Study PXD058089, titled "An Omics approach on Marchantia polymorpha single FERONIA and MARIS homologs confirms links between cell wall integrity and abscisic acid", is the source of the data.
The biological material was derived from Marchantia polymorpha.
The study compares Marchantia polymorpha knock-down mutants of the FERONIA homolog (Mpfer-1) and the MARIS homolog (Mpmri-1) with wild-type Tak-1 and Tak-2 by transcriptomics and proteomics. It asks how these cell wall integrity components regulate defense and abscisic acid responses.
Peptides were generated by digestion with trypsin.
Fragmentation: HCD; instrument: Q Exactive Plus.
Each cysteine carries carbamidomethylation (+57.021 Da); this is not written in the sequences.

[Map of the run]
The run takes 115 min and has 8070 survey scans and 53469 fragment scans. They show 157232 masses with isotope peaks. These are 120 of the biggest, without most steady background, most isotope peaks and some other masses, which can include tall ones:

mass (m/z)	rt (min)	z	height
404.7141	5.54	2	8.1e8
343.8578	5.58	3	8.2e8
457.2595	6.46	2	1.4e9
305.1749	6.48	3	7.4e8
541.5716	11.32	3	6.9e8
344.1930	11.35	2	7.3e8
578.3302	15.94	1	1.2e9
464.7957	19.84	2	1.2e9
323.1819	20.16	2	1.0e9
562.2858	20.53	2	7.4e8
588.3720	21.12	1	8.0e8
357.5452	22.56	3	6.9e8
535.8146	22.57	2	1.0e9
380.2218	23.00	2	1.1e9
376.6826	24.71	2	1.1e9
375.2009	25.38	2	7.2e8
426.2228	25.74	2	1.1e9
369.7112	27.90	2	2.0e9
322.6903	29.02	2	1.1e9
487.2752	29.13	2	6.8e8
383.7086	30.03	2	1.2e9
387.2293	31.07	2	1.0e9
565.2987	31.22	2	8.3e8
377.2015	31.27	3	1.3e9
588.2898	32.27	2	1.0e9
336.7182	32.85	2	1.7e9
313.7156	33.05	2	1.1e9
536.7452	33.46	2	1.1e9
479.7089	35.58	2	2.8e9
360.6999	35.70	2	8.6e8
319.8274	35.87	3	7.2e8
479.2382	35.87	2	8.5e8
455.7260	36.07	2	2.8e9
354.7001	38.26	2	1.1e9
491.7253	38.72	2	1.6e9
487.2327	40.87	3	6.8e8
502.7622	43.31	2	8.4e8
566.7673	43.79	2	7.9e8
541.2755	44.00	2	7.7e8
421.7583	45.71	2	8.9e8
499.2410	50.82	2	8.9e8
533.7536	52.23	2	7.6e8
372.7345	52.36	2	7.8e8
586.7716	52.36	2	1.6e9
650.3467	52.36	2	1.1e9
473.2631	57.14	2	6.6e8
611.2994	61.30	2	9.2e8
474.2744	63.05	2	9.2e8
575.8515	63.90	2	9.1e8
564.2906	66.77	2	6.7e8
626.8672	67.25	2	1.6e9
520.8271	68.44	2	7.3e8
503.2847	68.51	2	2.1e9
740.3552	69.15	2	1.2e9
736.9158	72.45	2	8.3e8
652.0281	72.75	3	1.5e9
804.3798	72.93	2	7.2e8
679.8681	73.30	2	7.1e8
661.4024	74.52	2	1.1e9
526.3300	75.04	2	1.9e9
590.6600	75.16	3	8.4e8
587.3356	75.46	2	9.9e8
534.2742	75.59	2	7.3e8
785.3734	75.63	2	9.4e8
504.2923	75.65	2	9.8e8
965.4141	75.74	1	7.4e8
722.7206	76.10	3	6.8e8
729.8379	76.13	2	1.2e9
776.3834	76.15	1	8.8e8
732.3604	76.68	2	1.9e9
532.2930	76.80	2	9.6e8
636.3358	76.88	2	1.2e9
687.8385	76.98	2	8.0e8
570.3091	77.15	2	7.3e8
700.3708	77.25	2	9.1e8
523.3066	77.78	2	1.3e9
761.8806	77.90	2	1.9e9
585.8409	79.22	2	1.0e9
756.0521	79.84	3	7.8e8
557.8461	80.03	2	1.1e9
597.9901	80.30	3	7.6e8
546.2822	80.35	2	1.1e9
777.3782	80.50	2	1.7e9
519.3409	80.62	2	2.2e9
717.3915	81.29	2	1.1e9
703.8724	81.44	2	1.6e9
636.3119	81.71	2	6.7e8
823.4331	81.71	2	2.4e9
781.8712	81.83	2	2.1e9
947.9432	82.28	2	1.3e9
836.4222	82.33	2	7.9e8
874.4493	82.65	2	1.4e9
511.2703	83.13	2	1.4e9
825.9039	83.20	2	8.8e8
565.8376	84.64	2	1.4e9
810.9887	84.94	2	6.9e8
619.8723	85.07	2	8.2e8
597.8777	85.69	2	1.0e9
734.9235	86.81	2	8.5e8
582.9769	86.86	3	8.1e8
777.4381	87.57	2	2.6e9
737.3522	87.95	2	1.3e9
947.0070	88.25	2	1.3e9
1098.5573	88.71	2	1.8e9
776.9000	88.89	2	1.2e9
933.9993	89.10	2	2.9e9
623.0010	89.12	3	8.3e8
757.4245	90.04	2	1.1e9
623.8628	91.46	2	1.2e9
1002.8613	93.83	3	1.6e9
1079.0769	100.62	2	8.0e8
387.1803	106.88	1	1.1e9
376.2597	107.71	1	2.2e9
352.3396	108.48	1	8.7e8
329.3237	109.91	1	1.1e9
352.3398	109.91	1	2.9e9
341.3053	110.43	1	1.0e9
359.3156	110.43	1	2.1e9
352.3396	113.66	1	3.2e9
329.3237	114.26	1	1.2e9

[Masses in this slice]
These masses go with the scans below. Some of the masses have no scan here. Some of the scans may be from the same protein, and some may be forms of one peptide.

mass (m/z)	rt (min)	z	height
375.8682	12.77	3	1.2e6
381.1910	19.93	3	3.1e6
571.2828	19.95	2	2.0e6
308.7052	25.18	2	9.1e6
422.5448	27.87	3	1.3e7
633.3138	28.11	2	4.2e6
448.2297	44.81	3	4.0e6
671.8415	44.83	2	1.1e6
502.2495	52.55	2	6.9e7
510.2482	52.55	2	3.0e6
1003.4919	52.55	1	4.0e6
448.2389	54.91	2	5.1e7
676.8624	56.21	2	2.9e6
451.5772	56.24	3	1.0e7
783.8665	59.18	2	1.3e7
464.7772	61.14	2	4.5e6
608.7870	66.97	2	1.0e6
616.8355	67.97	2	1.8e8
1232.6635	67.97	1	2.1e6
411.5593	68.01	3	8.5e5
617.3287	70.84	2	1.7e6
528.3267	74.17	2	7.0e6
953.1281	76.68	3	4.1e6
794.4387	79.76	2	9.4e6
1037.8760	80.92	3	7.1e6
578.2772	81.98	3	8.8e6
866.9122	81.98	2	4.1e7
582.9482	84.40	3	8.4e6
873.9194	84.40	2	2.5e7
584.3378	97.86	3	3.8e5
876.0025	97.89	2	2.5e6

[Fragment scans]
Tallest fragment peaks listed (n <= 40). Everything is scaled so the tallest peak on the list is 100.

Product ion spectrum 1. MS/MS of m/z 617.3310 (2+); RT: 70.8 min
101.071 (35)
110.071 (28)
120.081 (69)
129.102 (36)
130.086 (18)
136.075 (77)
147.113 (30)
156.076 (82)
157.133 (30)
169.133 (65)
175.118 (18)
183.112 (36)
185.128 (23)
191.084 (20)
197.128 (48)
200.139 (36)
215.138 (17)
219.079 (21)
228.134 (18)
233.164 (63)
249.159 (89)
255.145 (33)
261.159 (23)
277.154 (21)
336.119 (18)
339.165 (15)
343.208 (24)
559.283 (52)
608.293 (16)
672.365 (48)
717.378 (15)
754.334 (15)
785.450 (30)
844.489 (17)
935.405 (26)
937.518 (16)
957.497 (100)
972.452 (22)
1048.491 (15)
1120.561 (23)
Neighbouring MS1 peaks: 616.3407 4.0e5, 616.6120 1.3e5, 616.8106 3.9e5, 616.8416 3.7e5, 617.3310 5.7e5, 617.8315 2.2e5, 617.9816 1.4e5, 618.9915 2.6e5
Proposed sequence: LYGDLLSQ[Deamidated]PAR
Reliability: probable, 85%
Alternatives: -
Protein: GST N-terminal domain-containing protein (Mp_4g23710, A0AAF6BD26)
Peak assignments:
175.12	y1 +R
343.21	y3 +PA
559.28	y5 +SQ[Deamidated]
672.37	y6 +L
785.45	y7 +L
957.50	y9 +GD
1120.56	y10 +Y
277.15	b2 +LY
249.16	a2
336.12	YGD internal
136.08	imm. Y

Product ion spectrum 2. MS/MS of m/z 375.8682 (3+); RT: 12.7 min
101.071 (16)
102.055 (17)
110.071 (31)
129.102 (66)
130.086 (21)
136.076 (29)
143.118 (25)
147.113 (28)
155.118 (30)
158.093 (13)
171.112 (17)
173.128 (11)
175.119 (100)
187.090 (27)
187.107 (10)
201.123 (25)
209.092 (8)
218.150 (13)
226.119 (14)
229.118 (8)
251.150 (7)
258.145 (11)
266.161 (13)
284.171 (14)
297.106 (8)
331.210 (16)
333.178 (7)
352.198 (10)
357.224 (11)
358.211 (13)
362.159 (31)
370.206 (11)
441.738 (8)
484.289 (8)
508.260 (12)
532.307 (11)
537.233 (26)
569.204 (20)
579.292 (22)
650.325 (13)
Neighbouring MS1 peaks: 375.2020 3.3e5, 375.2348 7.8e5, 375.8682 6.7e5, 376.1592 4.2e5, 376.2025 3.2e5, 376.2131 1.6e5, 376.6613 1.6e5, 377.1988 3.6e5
Proposed sequence: DKVEEQIHK
Reliability: probable, 90%
Alternatives: -
Protein: DNA mismatch repair protein MSH2 (AXG93_3042s1040, A0A176VU87)
Peak assignments:
147.11	y1 +K
284.17	y2 +H
441.74	y7(2+)
129.10	y1-H2O
130.09	y1-NH3
266.16	y2-H2O
226.12	b2-H2O
101.07	imm. Q
102.06	imm. E
110.07	imm. H

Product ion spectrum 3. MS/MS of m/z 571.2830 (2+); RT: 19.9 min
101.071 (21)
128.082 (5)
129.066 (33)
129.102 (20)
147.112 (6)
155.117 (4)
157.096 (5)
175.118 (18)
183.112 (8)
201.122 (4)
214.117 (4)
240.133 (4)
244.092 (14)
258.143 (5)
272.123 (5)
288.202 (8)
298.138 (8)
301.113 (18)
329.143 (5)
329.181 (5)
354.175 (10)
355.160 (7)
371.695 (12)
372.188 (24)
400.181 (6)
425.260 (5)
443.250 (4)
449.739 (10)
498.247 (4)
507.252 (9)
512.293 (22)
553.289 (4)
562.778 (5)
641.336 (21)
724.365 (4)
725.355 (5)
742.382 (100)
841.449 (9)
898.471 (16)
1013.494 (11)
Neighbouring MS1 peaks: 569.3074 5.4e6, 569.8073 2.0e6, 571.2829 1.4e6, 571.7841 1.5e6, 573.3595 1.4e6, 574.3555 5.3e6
Proposed sequence: GADGVTESHIR
Reliability: confident, 99%
Alternatives: -
Protein: Nudix hydrolase domain-containing protein (Mp_5g10980, A0AAF6BH45)
Peak assignments:
175.12	y1 +R
288.20	y2 +I
425.26	y3 +H
512.29	y4 +S
641.34	y5 +E
742.38	y6 +T
371.70	y6(2+)
841.45	y7 +V
898.47	y8 +G
449.74	y8(2+)
1013.49	y9 +D
507.25	y9(2+)
129.07	b2 +GA
244.09	b3 +D
301.11	b4 +G
400.18	b5 +V
724.37	y6-H2O
725.36	y6-NH3
498.25	y9-H2O(2+)
101.07	a2
372.19	a5
129.10	GV-CO internal
157.10	GV internal
183.11	VT-H2O internal
201.12	VT internal
240.13	GVT-H2O internal
258.14	GVT internal
272.12	DGV internal

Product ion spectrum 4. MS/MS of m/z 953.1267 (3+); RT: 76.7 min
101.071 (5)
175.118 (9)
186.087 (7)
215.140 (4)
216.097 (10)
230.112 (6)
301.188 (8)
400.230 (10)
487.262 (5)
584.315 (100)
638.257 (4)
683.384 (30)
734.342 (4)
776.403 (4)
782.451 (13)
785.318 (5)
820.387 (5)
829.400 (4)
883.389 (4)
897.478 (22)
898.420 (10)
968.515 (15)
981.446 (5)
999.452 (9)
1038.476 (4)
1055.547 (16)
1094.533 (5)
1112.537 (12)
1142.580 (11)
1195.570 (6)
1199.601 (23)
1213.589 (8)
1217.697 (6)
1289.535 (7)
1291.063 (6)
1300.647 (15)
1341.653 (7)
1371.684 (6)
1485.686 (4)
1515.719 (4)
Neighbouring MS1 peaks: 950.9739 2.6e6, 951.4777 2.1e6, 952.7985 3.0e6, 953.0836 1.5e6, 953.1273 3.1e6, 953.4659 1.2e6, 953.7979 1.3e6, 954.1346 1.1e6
Proposed sequence: GQADEHFLTLTQGSATGSSADVVPSPQR as its M+1 isotope
Reliability: confident, 98%
Alternatives: -
Protein: a variant or close relative of NB-ARC domain-containing protein (Mp_3g09150, A0AAF6AYY4)
Peak assignments:
175.12	y1 +R
400.23	y3 +PQ
487.26	y4 +S
584.32	y5 +P
683.38	y6 +V
782.45	y7 +V
897.48	y8 +D
968.52	y9 +A
1055.55	y10 +S
1142.58	y11 +S
1199.60	y12 +G
1300.65	y13 +T
1371.68	y14 +A
186.09	b2 +GQ
638.26	b6
785.32	b7 +F
999.45	b9 +LT
1112.54	b10 +L
1213.59	b11 +T
1341.65	b12 +Q
1485.69	b14 +GS
829.40	b16(2+) +AT
981.45	b9-H2O
1094.53	b10-H2O
1195.57	b11-H2O
734.34	b14-H2O(2+)
820.39	b16-H2O(2+)
215.14	LT internal
216.10	GSA internal
230.11	TQ internal
101.07	imm. Q

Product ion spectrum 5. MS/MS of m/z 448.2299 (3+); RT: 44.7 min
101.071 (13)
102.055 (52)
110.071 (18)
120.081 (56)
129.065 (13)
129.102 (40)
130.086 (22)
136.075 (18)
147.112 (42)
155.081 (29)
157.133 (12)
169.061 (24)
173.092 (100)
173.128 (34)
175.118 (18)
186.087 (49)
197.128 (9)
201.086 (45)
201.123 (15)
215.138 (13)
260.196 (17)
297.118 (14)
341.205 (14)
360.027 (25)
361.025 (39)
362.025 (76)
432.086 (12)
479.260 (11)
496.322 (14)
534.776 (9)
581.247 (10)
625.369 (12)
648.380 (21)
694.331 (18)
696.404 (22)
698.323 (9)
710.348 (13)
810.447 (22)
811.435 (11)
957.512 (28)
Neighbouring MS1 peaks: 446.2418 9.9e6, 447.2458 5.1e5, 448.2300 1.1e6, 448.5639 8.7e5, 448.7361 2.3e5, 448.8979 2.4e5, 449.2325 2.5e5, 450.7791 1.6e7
Proposed sequence: AEGQFNAEHVLK
Reliability: confident, 99%
Alternatives: -
Protein: Superkiller viralicidic activity 2-like 2 (AXG93_949s1040, A0A176VYM8)
Peak assignments:
147.11	y1 +K
260.20	y2 +L
496.32	y4 +HV
625.37	y5 +E
696.40	y6 +A
810.45	y7 +N
957.51	y8 +F
479.26	y8(2+)
201.09	b2 +AE
129.10	y1-H2O
130.09	y1-NH3
534.78	y9-NH3(2+)
173.09	a2
186.09	GQ internal
101.07	imm. Q
102.06	imm. E
110.07	imm. H
120.08	imm. F

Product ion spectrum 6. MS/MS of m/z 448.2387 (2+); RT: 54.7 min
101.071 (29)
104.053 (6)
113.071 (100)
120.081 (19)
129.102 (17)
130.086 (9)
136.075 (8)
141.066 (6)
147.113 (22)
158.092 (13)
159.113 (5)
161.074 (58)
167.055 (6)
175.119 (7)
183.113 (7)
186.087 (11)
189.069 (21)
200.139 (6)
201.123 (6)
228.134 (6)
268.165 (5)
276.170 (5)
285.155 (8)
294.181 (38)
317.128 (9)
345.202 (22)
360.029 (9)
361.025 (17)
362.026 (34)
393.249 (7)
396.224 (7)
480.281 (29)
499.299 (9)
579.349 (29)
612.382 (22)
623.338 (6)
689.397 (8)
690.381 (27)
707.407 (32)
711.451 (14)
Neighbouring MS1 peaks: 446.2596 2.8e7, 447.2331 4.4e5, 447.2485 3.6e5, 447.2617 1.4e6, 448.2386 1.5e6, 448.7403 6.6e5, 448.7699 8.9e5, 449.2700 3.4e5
Proposed sequence: GMQVSVFK
Reliability: confident, 99%
Alternatives: -
Protein: GST N-terminal domain-containing protein (Mp_4g23710, A0AAF6BD26)
Peak assignments:
147.11	y1 +K
294.18	y2 +F
393.25	y3 +V
480.28	y4 +S
579.35	y5 +V
707.41	y6 +Q
189.07	b2 +GM
317.13	b3 +Q
129.10	y1-H2O
130.09	y1-NH3
276.17	y2-H2O
689.40	y6-H2O
690.38	y6-NH3
345.20	y6-H2O(2+)
161.07	a2
200.14	QV-CO internal
228.13	QV internal
101.07	imm. Q
104.05	imm. M
120.08	imm. F
Likely co-fragmented peptide: NAVINLPR/2 at m/z 448.77, with y1 175.12, b2 186.09, b3 285.16, y4 499.30, y5 612.38, y6 711.45

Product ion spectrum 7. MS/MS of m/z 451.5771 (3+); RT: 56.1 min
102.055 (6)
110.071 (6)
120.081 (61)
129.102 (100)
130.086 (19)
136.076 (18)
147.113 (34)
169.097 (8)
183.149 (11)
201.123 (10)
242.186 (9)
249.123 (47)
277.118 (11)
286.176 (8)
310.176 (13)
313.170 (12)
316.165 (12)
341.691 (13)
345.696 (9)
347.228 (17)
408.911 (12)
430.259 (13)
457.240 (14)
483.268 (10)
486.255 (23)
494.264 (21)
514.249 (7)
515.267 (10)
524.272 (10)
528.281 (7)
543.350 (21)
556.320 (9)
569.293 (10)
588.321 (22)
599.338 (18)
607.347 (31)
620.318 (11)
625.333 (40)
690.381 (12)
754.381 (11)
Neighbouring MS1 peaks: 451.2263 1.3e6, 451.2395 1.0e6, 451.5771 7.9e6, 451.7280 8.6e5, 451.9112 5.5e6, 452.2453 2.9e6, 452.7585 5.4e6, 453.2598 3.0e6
Proposed sequence: LKEDIM[Oxidation]LM[Oxidation]SLK
Reliability: confident, 99%
Alternatives: -
Protein: GST N-terminal domain-containing protein (Mp_4g23710, A0AAF6BD26)
Peak assignments:
147.11	y1 +K
347.23	y3 +SL
494.26	y4 +M[Oxidation]
607.35	y5 +L
754.38	y6 +M[Oxidation]
620.32	y10(2+)
242.19	b2 +LK
486.26	b4 +ED
599.34	b5 +I
129.10	y1-H2O
130.09	y1-NH3
543.35	y5-CH4SO
690.38	y6-CH4SO
588.32	y10-CH4SO(2+)
102.06	imm. E

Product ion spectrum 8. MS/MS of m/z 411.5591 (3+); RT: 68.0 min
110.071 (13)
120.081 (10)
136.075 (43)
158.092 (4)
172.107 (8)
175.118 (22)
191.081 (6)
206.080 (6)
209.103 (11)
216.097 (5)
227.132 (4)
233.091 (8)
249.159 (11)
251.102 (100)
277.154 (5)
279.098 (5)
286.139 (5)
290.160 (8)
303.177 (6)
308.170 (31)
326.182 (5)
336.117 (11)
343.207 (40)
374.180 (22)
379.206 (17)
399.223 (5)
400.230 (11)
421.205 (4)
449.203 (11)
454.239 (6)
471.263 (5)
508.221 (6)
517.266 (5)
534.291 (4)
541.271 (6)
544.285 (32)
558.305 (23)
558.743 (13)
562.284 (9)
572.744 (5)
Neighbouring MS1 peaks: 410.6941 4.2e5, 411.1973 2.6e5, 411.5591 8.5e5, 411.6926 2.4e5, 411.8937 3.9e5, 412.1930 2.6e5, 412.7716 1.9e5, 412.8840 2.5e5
Relative to scan 1, the neutral mass is about 0.99 Da lighter. The peaks in common include that scan's b2, y1 and y3. Shifted by that mass: that scan's y5 to 558.31.
Proposed sequence: LYGDLLSQPAR
Reliability: confident, 99%
Alternatives: -
Protein: GST N-terminal domain-containing protein (Mp_4g23710, A0AAF6BD26)
Peak assignments:
175.12	y1 +R
343.21	y3 +PA
172.11	y3(2+)
471.26	y4 +Q
558.31	y5 +S
277.15	b2 +LY
449.20	b4 +GD
562.28	b5 +L
158.09	y1-NH3
326.18	y3-NH3
454.24	y4-NH3
541.27	y5-NH3
249.16	a2
421.21	a4
534.29	a5
216.10	SQ internal
286.14	GDL internal
336.12	YGD internal
399.22	GDLL internal
136.08	imm. Y

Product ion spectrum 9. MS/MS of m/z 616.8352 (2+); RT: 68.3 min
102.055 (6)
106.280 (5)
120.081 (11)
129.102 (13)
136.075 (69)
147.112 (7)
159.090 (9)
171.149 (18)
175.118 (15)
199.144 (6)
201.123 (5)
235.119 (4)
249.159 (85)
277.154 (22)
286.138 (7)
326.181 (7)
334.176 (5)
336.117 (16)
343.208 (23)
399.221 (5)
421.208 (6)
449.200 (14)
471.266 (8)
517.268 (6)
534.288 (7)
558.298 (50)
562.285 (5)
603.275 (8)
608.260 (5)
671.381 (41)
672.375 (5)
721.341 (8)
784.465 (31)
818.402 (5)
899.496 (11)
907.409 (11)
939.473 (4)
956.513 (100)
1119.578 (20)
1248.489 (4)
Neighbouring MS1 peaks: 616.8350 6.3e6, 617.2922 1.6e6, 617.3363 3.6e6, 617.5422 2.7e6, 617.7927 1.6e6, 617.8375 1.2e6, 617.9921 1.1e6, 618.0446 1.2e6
Same neutral mass as scan 8, in a different charge state and at about the same time. Recurring here: scan 8's b2, b4, b5, y1, y3, y4 and y5.
Proposed sequence: LYGDLLSQPAR
Reliability: confident, 99%
Alternatives: -
Protein: GST N-terminal domain-containing protein (Mp_4g23710, A0AAF6BD26)
Peak assignments:
175.12	y1 +R
343.21	y3 +PA
471.27	y4 +Q
558.30	y5 +S
671.38	y6 +L
784.47	y7 +L
899.50	y8 +D
956.51	y9 +G
1119.58	y10 +Y
277.15	b2 +LY
334.18	b3 +G
449.20	b4 +D
562.29	b5 +L
326.18	y3-NH3
249.16	a2
421.21	a4
534.29	a5
201.12	LS internal
286.14	GDL internal
336.12	YGD internal
399.22	GDLL internal
136.08	imm. Y

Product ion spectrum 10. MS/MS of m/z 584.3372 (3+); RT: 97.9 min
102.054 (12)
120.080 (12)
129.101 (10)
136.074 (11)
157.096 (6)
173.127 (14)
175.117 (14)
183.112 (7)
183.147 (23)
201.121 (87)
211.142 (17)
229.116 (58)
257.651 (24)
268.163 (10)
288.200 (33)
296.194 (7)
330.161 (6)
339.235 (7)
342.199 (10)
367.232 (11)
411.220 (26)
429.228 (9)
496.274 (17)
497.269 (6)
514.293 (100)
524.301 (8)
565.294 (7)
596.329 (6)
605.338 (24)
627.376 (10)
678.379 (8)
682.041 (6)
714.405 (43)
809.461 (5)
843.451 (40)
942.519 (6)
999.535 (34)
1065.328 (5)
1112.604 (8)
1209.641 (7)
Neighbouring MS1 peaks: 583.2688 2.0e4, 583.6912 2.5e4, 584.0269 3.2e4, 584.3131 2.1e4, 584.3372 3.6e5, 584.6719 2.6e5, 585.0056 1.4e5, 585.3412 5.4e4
Proposed sequence: DLLSLPLGVESLPELR
Reliability: confident, 99%
Alternatives: -
Protein: NB-ARC domain-containing protein (Mp_3g09150, A0AAF6AYY4)
Peak assignments:
175.12	y1 +R
288.20	y2 +L
514.29	y4 +PE
257.65	y4(2+)
627.38	y5 +L
714.41	y6 +S
843.45	y7 +E
942.52	y8 +V
999.54	y9 +G
605.34	y11(2+) +PL
229.12	b2 +DL
342.20	b3 +L
429.23	b4 +S
809.46	b8
497.27	y4-NH3
596.33	y11-H2O(2+)
411.22	b4-H2O
524.30	b5-H2O
201.12	a2
129.10	GV-CO internal
157.10	GV internal
183.15	LP-CO internal
211.14	LP internal
268.16	PLG internal
330.16	ESL internal
367.23	PLGV internal
496.27	PLGVE internal
102.05	imm. E

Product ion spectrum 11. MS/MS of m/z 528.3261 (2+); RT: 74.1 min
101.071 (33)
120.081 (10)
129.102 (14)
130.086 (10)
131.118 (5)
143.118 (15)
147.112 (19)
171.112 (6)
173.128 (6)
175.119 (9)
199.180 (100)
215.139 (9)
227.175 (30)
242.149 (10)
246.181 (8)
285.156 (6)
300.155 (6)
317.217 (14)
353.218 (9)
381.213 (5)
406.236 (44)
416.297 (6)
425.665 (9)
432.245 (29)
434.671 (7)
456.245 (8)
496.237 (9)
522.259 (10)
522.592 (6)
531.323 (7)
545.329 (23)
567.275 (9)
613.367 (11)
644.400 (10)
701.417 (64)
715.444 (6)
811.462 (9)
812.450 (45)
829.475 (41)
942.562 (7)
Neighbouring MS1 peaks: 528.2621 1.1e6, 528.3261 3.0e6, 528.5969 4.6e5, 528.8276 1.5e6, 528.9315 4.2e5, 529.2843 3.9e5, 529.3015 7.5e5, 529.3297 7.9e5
Proposed sequence: LLQGVIDAVK
Reliability: confident, 99%
Alternatives: -
Protein: NB-ARC domain-containing protein (Mp_3g09150, A0AAF6AYY4)
Peak assignments:
147.11	y1 +K
246.18	y2 +V
317.22	y3 +A
432.25	y4 +D
545.33	y5 +I
644.40	y6 +V
701.42	y7 +G
829.48	y8 +Q
942.56	y9 +L
227.18	b2 +LL
129.10	y1-H2O
130.09	y1-NH3
811.46	y8-H2O
812.45	y8-NH3
406.24	y8-H2O(2+)
199.18	a2
143.12	AV-CO internal
171.11	AV internal
242.15	LQ internal
285.16	QGV internal
300.16	IDA internal
101.07	imm. Q

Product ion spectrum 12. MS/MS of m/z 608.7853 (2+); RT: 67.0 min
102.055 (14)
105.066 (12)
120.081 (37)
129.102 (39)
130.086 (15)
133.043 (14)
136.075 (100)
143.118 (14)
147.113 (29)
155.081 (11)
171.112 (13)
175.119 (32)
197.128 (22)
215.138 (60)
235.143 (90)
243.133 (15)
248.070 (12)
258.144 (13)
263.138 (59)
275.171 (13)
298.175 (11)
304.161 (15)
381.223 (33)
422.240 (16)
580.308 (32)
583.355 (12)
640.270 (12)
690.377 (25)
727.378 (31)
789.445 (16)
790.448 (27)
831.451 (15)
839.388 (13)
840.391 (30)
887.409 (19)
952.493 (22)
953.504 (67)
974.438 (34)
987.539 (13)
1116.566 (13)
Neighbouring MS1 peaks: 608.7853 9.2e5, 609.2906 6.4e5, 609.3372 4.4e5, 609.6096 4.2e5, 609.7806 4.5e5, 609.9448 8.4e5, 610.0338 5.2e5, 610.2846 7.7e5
Proposed sequence: ELSCFSAFQK
Reliability: confident, 99%
Alternatives: -
Protein: Superkiller viralicidic activity 2-like 2 (AXG93_949s1040, A0A176VYM8)
Peak assignments:
147.11	y1 +K
275.17	y2 +Q
422.24	y3 +F
580.31	y5 +SA
727.38	y6 +F
887.41	y7 +C
974.44	y8 +S
243.13	b2 +EL
129.10	y1-H2O
130.09	y1-NH3
258.14	y2-NH3
102.06	a1
215.14	a2
120.08	imm. F
133.04	imm. C(cam)

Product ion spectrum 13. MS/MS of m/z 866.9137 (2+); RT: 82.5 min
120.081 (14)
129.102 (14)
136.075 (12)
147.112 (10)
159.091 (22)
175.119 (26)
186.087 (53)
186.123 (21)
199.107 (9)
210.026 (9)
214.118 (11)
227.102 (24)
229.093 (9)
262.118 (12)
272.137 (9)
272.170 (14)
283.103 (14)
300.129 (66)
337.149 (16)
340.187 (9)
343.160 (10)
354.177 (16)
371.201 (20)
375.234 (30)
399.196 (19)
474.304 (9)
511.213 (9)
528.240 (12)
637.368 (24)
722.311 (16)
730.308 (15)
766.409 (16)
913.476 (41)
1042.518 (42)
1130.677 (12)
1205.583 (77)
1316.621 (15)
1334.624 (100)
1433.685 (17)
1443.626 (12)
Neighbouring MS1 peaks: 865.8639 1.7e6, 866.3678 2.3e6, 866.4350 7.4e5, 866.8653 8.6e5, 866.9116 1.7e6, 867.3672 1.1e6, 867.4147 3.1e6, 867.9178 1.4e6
Proposed sequence: ANNVEYEFEYVSLR
Reliability: confident, 99%
Alternatives: -
Protein: a variant or close relative of GST N-terminal domain-containing protein (Mp_4g23710, A0AAF6BD26)
Peak assignments:
175.12	y1 +R
375.23	y3 +SL
474.30	y4 +V
637.37	y5 +Y
766.41	y6 +E
913.48	y7 +F
1042.52	y8 +E
1205.58	y9 +Y
1334.62	y10 +E
1433.69	y11 +V
186.09	b2 +AN
300.13	b3 +N
399.20	b4 +V
528.24	b5 +E
1316.62	y10-H2O
283.10	b3-NH3
511.21	b5-NH3
272.14	a3
371.20	a4
186.12	NV-CO internal
214.12	NV internal
229.09	NN internal
343.16	NVE internal
120.08	imm. F
136.08	imm. Y

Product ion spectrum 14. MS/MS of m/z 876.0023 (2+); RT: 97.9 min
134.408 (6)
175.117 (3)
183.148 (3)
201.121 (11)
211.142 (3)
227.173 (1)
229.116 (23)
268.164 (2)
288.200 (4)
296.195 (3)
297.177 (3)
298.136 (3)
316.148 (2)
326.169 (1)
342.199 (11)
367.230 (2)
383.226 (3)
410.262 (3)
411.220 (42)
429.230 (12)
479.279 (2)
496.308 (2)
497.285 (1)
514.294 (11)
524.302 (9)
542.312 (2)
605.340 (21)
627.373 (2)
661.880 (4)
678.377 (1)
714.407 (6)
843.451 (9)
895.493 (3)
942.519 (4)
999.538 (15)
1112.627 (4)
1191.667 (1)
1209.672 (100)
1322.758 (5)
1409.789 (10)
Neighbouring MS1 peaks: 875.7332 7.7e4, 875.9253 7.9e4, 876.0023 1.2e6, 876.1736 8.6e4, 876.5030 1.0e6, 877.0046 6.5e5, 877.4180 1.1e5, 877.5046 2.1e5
Same neutral mass as scan 10, at another charge and at about the same time. Recurring here: scan 10's y2, y4, y5, y6, y7, y8, y9 and y11(2+).
Proposed sequence: DLLSLPLGVESLPELR
Reliability: confident, 99%
Alternatives: -
Protein: NB-ARC domain-containing protein (Mp_3g09150, A0AAF6AYY4)
Peak assignments:
175.12	y1 +R
288.20	y2 +L
514.29	y4 +PE
627.37	y5 +L
714.41	y6 +S
843.45	y7 +E
942.52	y8 +V
999.54	y9 +G
1112.63	y10 +L
1209.67	y11 +P
605.34	y11(2+)
1322.76	y12 +L
661.88	y12(2+)
1409.79	y13 +S
229.12	b2 +DL
342.20	b3 +L
429.23	b4 +S
542.31	b5 +L
1191.67	y11-H2O
411.22	b4-H2O
524.30	b5-H2O
201.12	a2
183.15	LP-CO internal
211.14	LP internal
227.17	LL internal
268.16	PLG internal
298.14	VES-H2O internal
316.15	VES internal
367.23	PLGV internal

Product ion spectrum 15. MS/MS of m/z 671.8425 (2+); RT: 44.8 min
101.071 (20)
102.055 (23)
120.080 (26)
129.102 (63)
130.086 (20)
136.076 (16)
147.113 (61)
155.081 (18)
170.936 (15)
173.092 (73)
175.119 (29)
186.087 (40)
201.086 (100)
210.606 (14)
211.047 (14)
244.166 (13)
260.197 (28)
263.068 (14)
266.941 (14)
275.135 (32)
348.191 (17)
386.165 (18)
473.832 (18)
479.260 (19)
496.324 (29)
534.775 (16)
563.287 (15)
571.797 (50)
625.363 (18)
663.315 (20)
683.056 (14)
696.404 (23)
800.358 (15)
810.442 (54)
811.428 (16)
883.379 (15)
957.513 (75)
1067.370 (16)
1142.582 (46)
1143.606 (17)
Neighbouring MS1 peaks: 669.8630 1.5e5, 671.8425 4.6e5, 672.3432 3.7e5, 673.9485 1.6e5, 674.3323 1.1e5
Same neutral mass as scan 5, in a different charge state and at about the same time. Shared peaks include scan 5's y1, y2, y4, y5, y6, y7, y8 and y8(2+).
Proposed sequence: AEGQFNAEHVLK
Reliability: confident, 99%
Alternatives: -
Protein: Superkiller viralicidic activity 2-like 2 (AXG93_949s1040, A0A176VYM8)
Peak assignments:
147.11	y1 +K
260.20	y2 +L
496.32	y4 +HV
625.36	y5 +E
696.40	y6 +A
810.44	y7 +N
957.51	y8 +F
479.26	y8(2+)
1142.58	y10 +GQ
571.80	y10(2+)
201.09	b2 +AE
386.17	b4 +GQ
129.10	y1-H2O
130.09	y1-NH3
534.78	y9-NH3(2+)
563.29	y10-NH3(2+)
173.09	a2
663.32	prec-NH3(2+)
186.09	GQ internal
101.07	imm. Q
102.06	imm. E
120.08	imm. F

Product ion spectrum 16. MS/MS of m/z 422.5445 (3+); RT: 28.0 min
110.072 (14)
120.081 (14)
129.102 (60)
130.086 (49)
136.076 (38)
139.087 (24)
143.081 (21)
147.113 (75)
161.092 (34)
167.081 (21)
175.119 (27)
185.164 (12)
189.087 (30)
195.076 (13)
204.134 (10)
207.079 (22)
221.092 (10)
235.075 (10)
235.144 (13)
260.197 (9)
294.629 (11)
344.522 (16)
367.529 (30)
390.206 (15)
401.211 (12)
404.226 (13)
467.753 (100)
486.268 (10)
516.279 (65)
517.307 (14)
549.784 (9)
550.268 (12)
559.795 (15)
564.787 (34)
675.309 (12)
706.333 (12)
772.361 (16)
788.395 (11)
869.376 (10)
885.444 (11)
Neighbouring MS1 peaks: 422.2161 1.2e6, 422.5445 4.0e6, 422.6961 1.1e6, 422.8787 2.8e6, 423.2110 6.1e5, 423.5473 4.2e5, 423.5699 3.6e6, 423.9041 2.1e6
Proposed sequence: M[Oxidation]SPPREEYIK
Reliability: confident, 99%
Alternatives: -
Protein: GST N-terminal domain-containing protein (Mp_4g23710, A0AAF6BD26)
Peak assignments:
147.11	y1 +K
260.20	y2 +I
467.75	y7(2+)
516.28	y8(2+) +P
344.52	y8(3+)
559.80	y9(2+) +S
235.08	b2 +M[Oxidation]S
129.10	y1-H2O
130.09	y1-NH3
207.08	a2
401.21	prec-CH4SO(3+)
675.31	PREEY internal
772.36	PPREEY internal
788.40	PREEYI internal
136.08	imm. Y

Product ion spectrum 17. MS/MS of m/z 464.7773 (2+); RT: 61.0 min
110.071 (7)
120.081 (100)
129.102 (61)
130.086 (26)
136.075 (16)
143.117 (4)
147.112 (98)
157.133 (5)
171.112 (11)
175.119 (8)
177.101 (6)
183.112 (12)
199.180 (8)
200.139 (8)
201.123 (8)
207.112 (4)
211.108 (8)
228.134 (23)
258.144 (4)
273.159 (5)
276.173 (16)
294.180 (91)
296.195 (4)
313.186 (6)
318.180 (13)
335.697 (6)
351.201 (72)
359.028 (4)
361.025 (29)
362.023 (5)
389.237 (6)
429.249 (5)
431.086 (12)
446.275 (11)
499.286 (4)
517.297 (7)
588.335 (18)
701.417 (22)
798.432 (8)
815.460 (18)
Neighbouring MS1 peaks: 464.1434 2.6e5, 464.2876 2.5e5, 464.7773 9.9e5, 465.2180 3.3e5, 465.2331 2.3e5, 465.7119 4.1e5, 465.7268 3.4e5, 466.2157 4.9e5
Proposed sequence: LNLAQLEK
Reliability: confident, 98%
Alternatives: -
Protein: Superkiller viralicidic activity 2-like 2 (AXG93_949s1040, A0A176VYM8)
Peak assignments:
147.11	y1 +K
389.24	y3 +LE
517.30	y4 +Q
588.34	y5 +A
701.42	y6 +L
815.46	y7 +N
228.13	b2 +LN
129.10	y1-H2O
130.09	y1-NH3
258.14	y2-H2O
499.29	y4-H2O
798.43	y7-NH3
211.11	b2-NH3
200.14	a2
313.19	LAQ internal

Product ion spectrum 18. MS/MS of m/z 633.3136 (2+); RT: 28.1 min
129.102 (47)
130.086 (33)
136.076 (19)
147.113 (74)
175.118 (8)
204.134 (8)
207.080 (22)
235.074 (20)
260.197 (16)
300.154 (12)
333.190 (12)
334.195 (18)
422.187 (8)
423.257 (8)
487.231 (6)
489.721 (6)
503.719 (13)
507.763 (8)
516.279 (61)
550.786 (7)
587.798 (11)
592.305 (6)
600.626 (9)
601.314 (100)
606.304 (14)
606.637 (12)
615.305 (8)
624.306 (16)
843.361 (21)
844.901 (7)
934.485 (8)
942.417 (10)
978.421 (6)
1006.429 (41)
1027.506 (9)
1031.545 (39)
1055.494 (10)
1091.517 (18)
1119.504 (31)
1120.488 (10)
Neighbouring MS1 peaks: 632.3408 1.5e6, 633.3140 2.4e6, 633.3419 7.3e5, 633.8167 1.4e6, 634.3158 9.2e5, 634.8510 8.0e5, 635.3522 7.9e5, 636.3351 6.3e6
Same neutral mass as scan 16, in a different charge state and at about the same time. The peaks in common include that scan's b2, y1, y2 and y8(2+).
Proposed sequence: M[Oxidation]SPPREEYIK
Reliability: confident, 99%
Alternatives: -
Protein: GST N-terminal domain-containing protein (Mp_4g23710, A0AAF6BD26)
Peak assignments:
147.11	y1 +K
260.20	y2 +I
423.26	y3 +Y
934.49	y7
1031.55	y8 +P
516.28	y8(2+)
235.07	b2 +M[Oxidation]S
843.36	b7
422.19	b7(2+)
1006.43	b8 +Y
503.72	b8(2+)
1119.50	b9 +I
129.10	y1-H2O
130.09	y1-NH3
507.76	y8-NH3(2+)
550.79	y9-H2O(2+)
207.08	a2
1091.52	a9
601.31	prec-CH4SO(2+)
624.31	prec-H2O(2+)
136.08	imm. Y

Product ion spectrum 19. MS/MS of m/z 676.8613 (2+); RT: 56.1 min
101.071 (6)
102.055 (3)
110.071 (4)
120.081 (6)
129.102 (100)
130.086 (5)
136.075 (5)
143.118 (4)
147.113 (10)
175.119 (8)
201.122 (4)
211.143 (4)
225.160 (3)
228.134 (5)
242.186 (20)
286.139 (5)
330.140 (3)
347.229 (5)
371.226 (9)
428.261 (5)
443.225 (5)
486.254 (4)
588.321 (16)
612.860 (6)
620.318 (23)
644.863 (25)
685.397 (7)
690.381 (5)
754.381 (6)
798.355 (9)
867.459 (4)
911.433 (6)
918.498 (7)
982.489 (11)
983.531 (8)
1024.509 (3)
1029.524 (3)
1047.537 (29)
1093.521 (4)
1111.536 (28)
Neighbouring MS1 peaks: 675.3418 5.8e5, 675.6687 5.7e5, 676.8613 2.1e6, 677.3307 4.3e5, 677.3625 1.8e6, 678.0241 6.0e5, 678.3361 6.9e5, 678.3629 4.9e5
Same neutral mass as scan 7, in a different charge state and at about the same time. The peaks in common include that scan's b2, b4, y1, y3, y6 and y10(2+).
Proposed sequence: LKEDIM[Oxidation]LM[Oxidation]SLK
Reliability: confident, 99%
Alternatives: -
Protein: GST N-terminal domain-containing protein (Mp_4g23710, A0AAF6BD26)
Peak assignments:
147.11	y1 +K
347.23	y3 +SL
754.38	y6 +M[Oxidation]LM[Oxidation]
867.46	y7 +I
982.49	y8 +D
1111.54	y9 +E
620.32	y10(2+) +K
242.19	b2 +LK
371.23	b3 +E
486.25	b4 +D
1093.52	b9
129.10	y1-H2O
130.09	y1-NH3
690.38	y6-CH4SO
918.50	y8-CH4SO
1047.54	y9-CH4SO
588.32	y10-CH4SO(2+)
225.16	b2-NH3
1029.52	b9-CH4SO
644.86	prec-CH4SO(2+)
102.06	imm. E
Likely co-fragmented peptide: NSQLIGVSGYCR/2 at m/z 677.33, with y1 175.12, b3 330.14, b4 443.23, y7 798.36, y8 911.43

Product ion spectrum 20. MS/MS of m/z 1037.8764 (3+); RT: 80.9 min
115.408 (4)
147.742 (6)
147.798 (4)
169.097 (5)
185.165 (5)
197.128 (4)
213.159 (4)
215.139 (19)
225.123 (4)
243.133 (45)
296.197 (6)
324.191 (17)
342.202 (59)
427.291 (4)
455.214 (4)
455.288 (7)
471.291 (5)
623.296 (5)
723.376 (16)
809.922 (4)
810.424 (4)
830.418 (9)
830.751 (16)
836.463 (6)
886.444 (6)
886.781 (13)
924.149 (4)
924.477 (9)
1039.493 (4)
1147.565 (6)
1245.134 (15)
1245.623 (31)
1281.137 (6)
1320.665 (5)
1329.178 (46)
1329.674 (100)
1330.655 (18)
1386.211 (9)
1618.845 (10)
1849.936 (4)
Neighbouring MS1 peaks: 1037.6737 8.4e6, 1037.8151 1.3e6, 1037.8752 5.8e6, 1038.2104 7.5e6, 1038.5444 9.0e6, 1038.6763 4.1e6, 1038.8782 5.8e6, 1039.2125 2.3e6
Proposed sequence: unidentified

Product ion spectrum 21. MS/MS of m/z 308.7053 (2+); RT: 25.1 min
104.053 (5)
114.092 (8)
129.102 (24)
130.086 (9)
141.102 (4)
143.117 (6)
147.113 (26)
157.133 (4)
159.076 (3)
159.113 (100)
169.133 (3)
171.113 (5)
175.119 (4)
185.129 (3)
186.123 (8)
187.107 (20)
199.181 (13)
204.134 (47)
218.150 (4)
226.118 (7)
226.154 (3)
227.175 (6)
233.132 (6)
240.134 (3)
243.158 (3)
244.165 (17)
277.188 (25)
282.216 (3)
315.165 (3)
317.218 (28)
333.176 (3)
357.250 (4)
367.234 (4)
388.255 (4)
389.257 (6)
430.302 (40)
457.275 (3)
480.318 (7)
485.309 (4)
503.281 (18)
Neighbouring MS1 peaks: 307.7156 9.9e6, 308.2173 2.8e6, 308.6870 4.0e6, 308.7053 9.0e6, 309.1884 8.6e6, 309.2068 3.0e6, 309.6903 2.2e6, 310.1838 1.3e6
Proposed sequence: not identified

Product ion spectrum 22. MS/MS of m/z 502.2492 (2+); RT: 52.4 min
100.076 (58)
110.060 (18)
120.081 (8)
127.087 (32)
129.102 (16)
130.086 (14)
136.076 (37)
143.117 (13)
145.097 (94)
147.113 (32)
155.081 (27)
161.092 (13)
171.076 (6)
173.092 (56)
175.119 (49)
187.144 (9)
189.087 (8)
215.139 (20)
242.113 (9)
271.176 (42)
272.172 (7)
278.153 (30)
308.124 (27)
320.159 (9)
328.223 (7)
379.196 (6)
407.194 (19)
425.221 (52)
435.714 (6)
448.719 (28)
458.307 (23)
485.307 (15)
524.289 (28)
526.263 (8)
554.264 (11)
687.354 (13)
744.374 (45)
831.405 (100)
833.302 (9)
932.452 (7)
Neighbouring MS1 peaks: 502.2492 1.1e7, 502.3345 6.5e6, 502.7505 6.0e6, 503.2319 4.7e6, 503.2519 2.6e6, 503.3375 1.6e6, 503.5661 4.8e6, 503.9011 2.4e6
Proposed sequence: ATSGYVFMK
Reliability: confident, 99%
Alternatives: -
Protein: GST N-terminal domain-containing protein (Mp_4g23710, A0AAF6BD26)
Peak assignments:
147.11	y1 +K
278.15	y2 +M
425.22	y3 +F
524.29	y4 +V
687.35	y5 +Y
744.37	y6 +G
831.41	y7 +S
932.45	y8 +T
173.09	b2 +AT
129.10	y1-H2O
130.09	y1-NH3
155.08	b2-H2O
242.11	b3-H2O
145.10	a2
161.09	TS-CO internal
171.08	TS-H2O internal
189.09	TS internal
308.12	SGY internal
320.16	GYV internal
407.19	SGYV internal
120.08	imm. F
136.08	imm. Y

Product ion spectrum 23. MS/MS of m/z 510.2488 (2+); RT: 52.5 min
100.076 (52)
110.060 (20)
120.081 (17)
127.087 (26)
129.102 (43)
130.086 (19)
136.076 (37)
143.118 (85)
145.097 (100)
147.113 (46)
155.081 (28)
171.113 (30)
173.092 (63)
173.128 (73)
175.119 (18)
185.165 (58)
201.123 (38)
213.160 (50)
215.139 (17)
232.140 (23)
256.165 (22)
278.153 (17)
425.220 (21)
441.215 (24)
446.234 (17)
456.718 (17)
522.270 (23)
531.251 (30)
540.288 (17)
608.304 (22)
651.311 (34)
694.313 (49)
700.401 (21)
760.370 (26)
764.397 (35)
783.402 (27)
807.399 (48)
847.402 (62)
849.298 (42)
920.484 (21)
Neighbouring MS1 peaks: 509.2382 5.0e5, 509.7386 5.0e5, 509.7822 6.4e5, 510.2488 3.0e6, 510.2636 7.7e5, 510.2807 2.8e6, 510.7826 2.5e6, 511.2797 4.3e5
Compared with scan 22, the neutral mass is about 16.00 Da heavier. Shared peaks include that scan's b2 and y1. Shifted by that mass: that scan's y3 to 441.22, y4 to 540.29, y6 to 760.37, y7 to 847.40.
Proposed sequence: ATSGYVFM[Oxidation]K
Reliability: confident, 99%
Alternatives: -
Protein: GST N-terminal domain-containing protein (Mp_4g23710, A0AAF6BD26)
Peak assignments:
147.11	y1 +K
441.22	y3 +FM[Oxidation]
540.29	y4 +V
760.37	y6 +GY
847.40	y7 +S
173.09	b2 +AT
129.10	y1-H2O
130.09	y1-NH3
783.40	y7-CH4SO
155.08	b2-H2O
145.10	a2
120.08	imm. F
136.08	imm. Y

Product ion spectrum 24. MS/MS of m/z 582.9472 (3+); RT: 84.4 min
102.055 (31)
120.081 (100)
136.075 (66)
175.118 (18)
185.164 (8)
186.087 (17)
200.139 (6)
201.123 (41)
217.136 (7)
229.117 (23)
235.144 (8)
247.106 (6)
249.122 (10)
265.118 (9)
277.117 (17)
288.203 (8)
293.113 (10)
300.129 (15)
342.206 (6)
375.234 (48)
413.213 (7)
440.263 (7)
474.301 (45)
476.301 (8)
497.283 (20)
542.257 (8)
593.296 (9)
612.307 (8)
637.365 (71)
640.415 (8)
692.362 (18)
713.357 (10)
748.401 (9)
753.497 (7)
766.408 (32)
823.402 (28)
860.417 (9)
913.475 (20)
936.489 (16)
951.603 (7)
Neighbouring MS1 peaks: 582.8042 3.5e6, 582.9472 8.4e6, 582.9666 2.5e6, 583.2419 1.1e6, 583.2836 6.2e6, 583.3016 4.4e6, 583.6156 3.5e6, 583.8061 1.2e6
Proposed sequence: ANNIEYEFEYVSLR
Reliability: confident, 99%
Alternatives: -
Protein: GST N-terminal domain-containing protein (Mp_4g23710, A0AAF6BD26)
Peak assignments:
175.12	y1 +R
288.20	y2 +L
375.23	y3 +S
474.30	y4 +V
637.37	y5 +Y
766.41	y6 +E
913.48	y7 +F
186.09	b2 +AN
300.13	b3 +N
413.21	b4 +I
542.26	b5 +E
748.40	y6-H2O
201.12	SL internal
249.12	EF-CO internal
265.12	EY-CO internal
277.12	EF internal
293.11	EY internal
102.06	imm. E
120.08	imm. F
136.08	imm. Y

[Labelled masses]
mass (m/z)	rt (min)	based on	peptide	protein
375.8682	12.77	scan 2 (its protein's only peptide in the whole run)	DKVEEQIHK	DNA mismatch repair protein MSH2 (A0A176VU87) (rests on one peptide)
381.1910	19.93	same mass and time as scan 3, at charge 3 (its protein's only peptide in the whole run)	GADGVTESHIR	Nudix hydrolase domain-containing protein (A0AAF6BH45) (rests on one peptide)
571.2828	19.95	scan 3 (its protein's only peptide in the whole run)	GADGVTESHIR	Nudix hydrolase domain-containing protein (A0AAF6BH45) (rests on one peptide)
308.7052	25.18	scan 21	not assigned	-
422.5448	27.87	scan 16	M[Oxidation]SPPREEYIK	GST N-terminal domain-containing protein (A0AAF6BD26)
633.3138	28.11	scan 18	M[Oxidation]SPPREEYIK	GST N-terminal domain-containing protein (A0AAF6BD26)
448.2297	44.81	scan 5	AEGQFNAEHVLK	Superkiller viralicidic activity 2-like 2 (A0A176VYM8)
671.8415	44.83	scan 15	AEGQFNAEHVLK	Superkiller viralicidic activity 2-like 2 (A0A176VYM8)
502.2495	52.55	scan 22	ATSGYVFMK	GST N-terminal domain-containing protein (A0AAF6BD26)
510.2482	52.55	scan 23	ATSGYVFM[Oxidation]K	GST N-terminal domain-containing protein (A0AAF6BD26)
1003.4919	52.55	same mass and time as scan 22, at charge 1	ATSGYVFMK	GST N-terminal domain-containing protein (A0AAF6BD26)
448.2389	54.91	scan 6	GMQVSVFK	GST N-terminal domain-containing protein (A0AAF6BD26)
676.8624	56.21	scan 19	LKEDIM[Oxidation]LM[Oxidation]SLK	GST N-terminal domain-containing protein (A0AAF6BD26)
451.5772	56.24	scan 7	LKEDIM[Oxidation]LM[Oxidation]SLK	GST N-terminal domain-containing protein (A0AAF6BD26)
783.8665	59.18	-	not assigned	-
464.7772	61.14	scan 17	LNLAQLEK	Superkiller viralicidic activity 2-like 2 (A0A176VYM8)
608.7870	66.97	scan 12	ELSCFSAFQK	Superkiller viralicidic activity 2-like 2 (A0A176VYM8)
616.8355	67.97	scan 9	LYGDLLSQPAR	GST N-terminal domain-containing protein (A0AAF6BD26)
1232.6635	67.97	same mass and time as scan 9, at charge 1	LYGDLLSQPAR	GST N-terminal domain-containing protein (A0AAF6BD26)
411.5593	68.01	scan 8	LYGDLLSQPAR	GST N-terminal domain-containing protein (A0AAF6BD26)
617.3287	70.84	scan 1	LYGDLLSQ[Deamidated]PAR	GST N-terminal domain-containing protein (A0AAF6BD26)
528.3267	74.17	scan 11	LLQGVIDAVK	NB-ARC domain-containing protein (A0AAF6AYY4)
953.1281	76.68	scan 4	GQADEHFLTLTQGSATGSSADVVPSPQR as its M+1 isotope	a variant or close relative of NB-ARC domain-containing protein (A0AAF6AYY4)
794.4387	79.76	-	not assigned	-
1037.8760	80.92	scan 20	not assigned	-
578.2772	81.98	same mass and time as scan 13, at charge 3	ANNVEYEFEYVSLR	a variant or close relative of GST N-terminal domain-containing protein (A0AAF6BD26)
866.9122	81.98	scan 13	ANNVEYEFEYVSLR	a variant or close relative of GST N-terminal domain-containing protein (A0AAF6BD26)
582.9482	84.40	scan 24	ANNIEYEFEYVSLR	GST N-terminal domain-containing protein (A0AAF6BD26)
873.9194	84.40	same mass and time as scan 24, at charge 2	ANNIEYEFEYVSLR	GST N-terminal domain-containing protein (A0AAF6BD26)
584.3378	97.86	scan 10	DLLSLPLGVESLPELR	NB-ARC domain-containing protein (A0AAF6AYY4)
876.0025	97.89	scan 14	DLLSLPLGVESLPELR	NB-ARC domain-containing protein (A0AAF6AYY4)

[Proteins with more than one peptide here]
- Scans 1, 6, 7, 8, 9, 13, 16, 18, 19, 22, 23 and 24: 7 peptides of GST N-terminal domain-containing protein (Mp_4g23710, A0AAF6BD26) or of its close relatives.
- Scans 4, 10, 11 and 14: 3 peptides of NB-ARC domain-containing protein (Mp_3g09150, A0AAF6AYY4) or of its close relatives.
- Scans 5, 12, 15 and 17: 3 peptides of Superkiller viralicidic activity 2-like 2 (AXG93_949s1040, A0A176VYM8). These scans cover residues 714-725, 770-777 and 961-970 of its 1188 residues.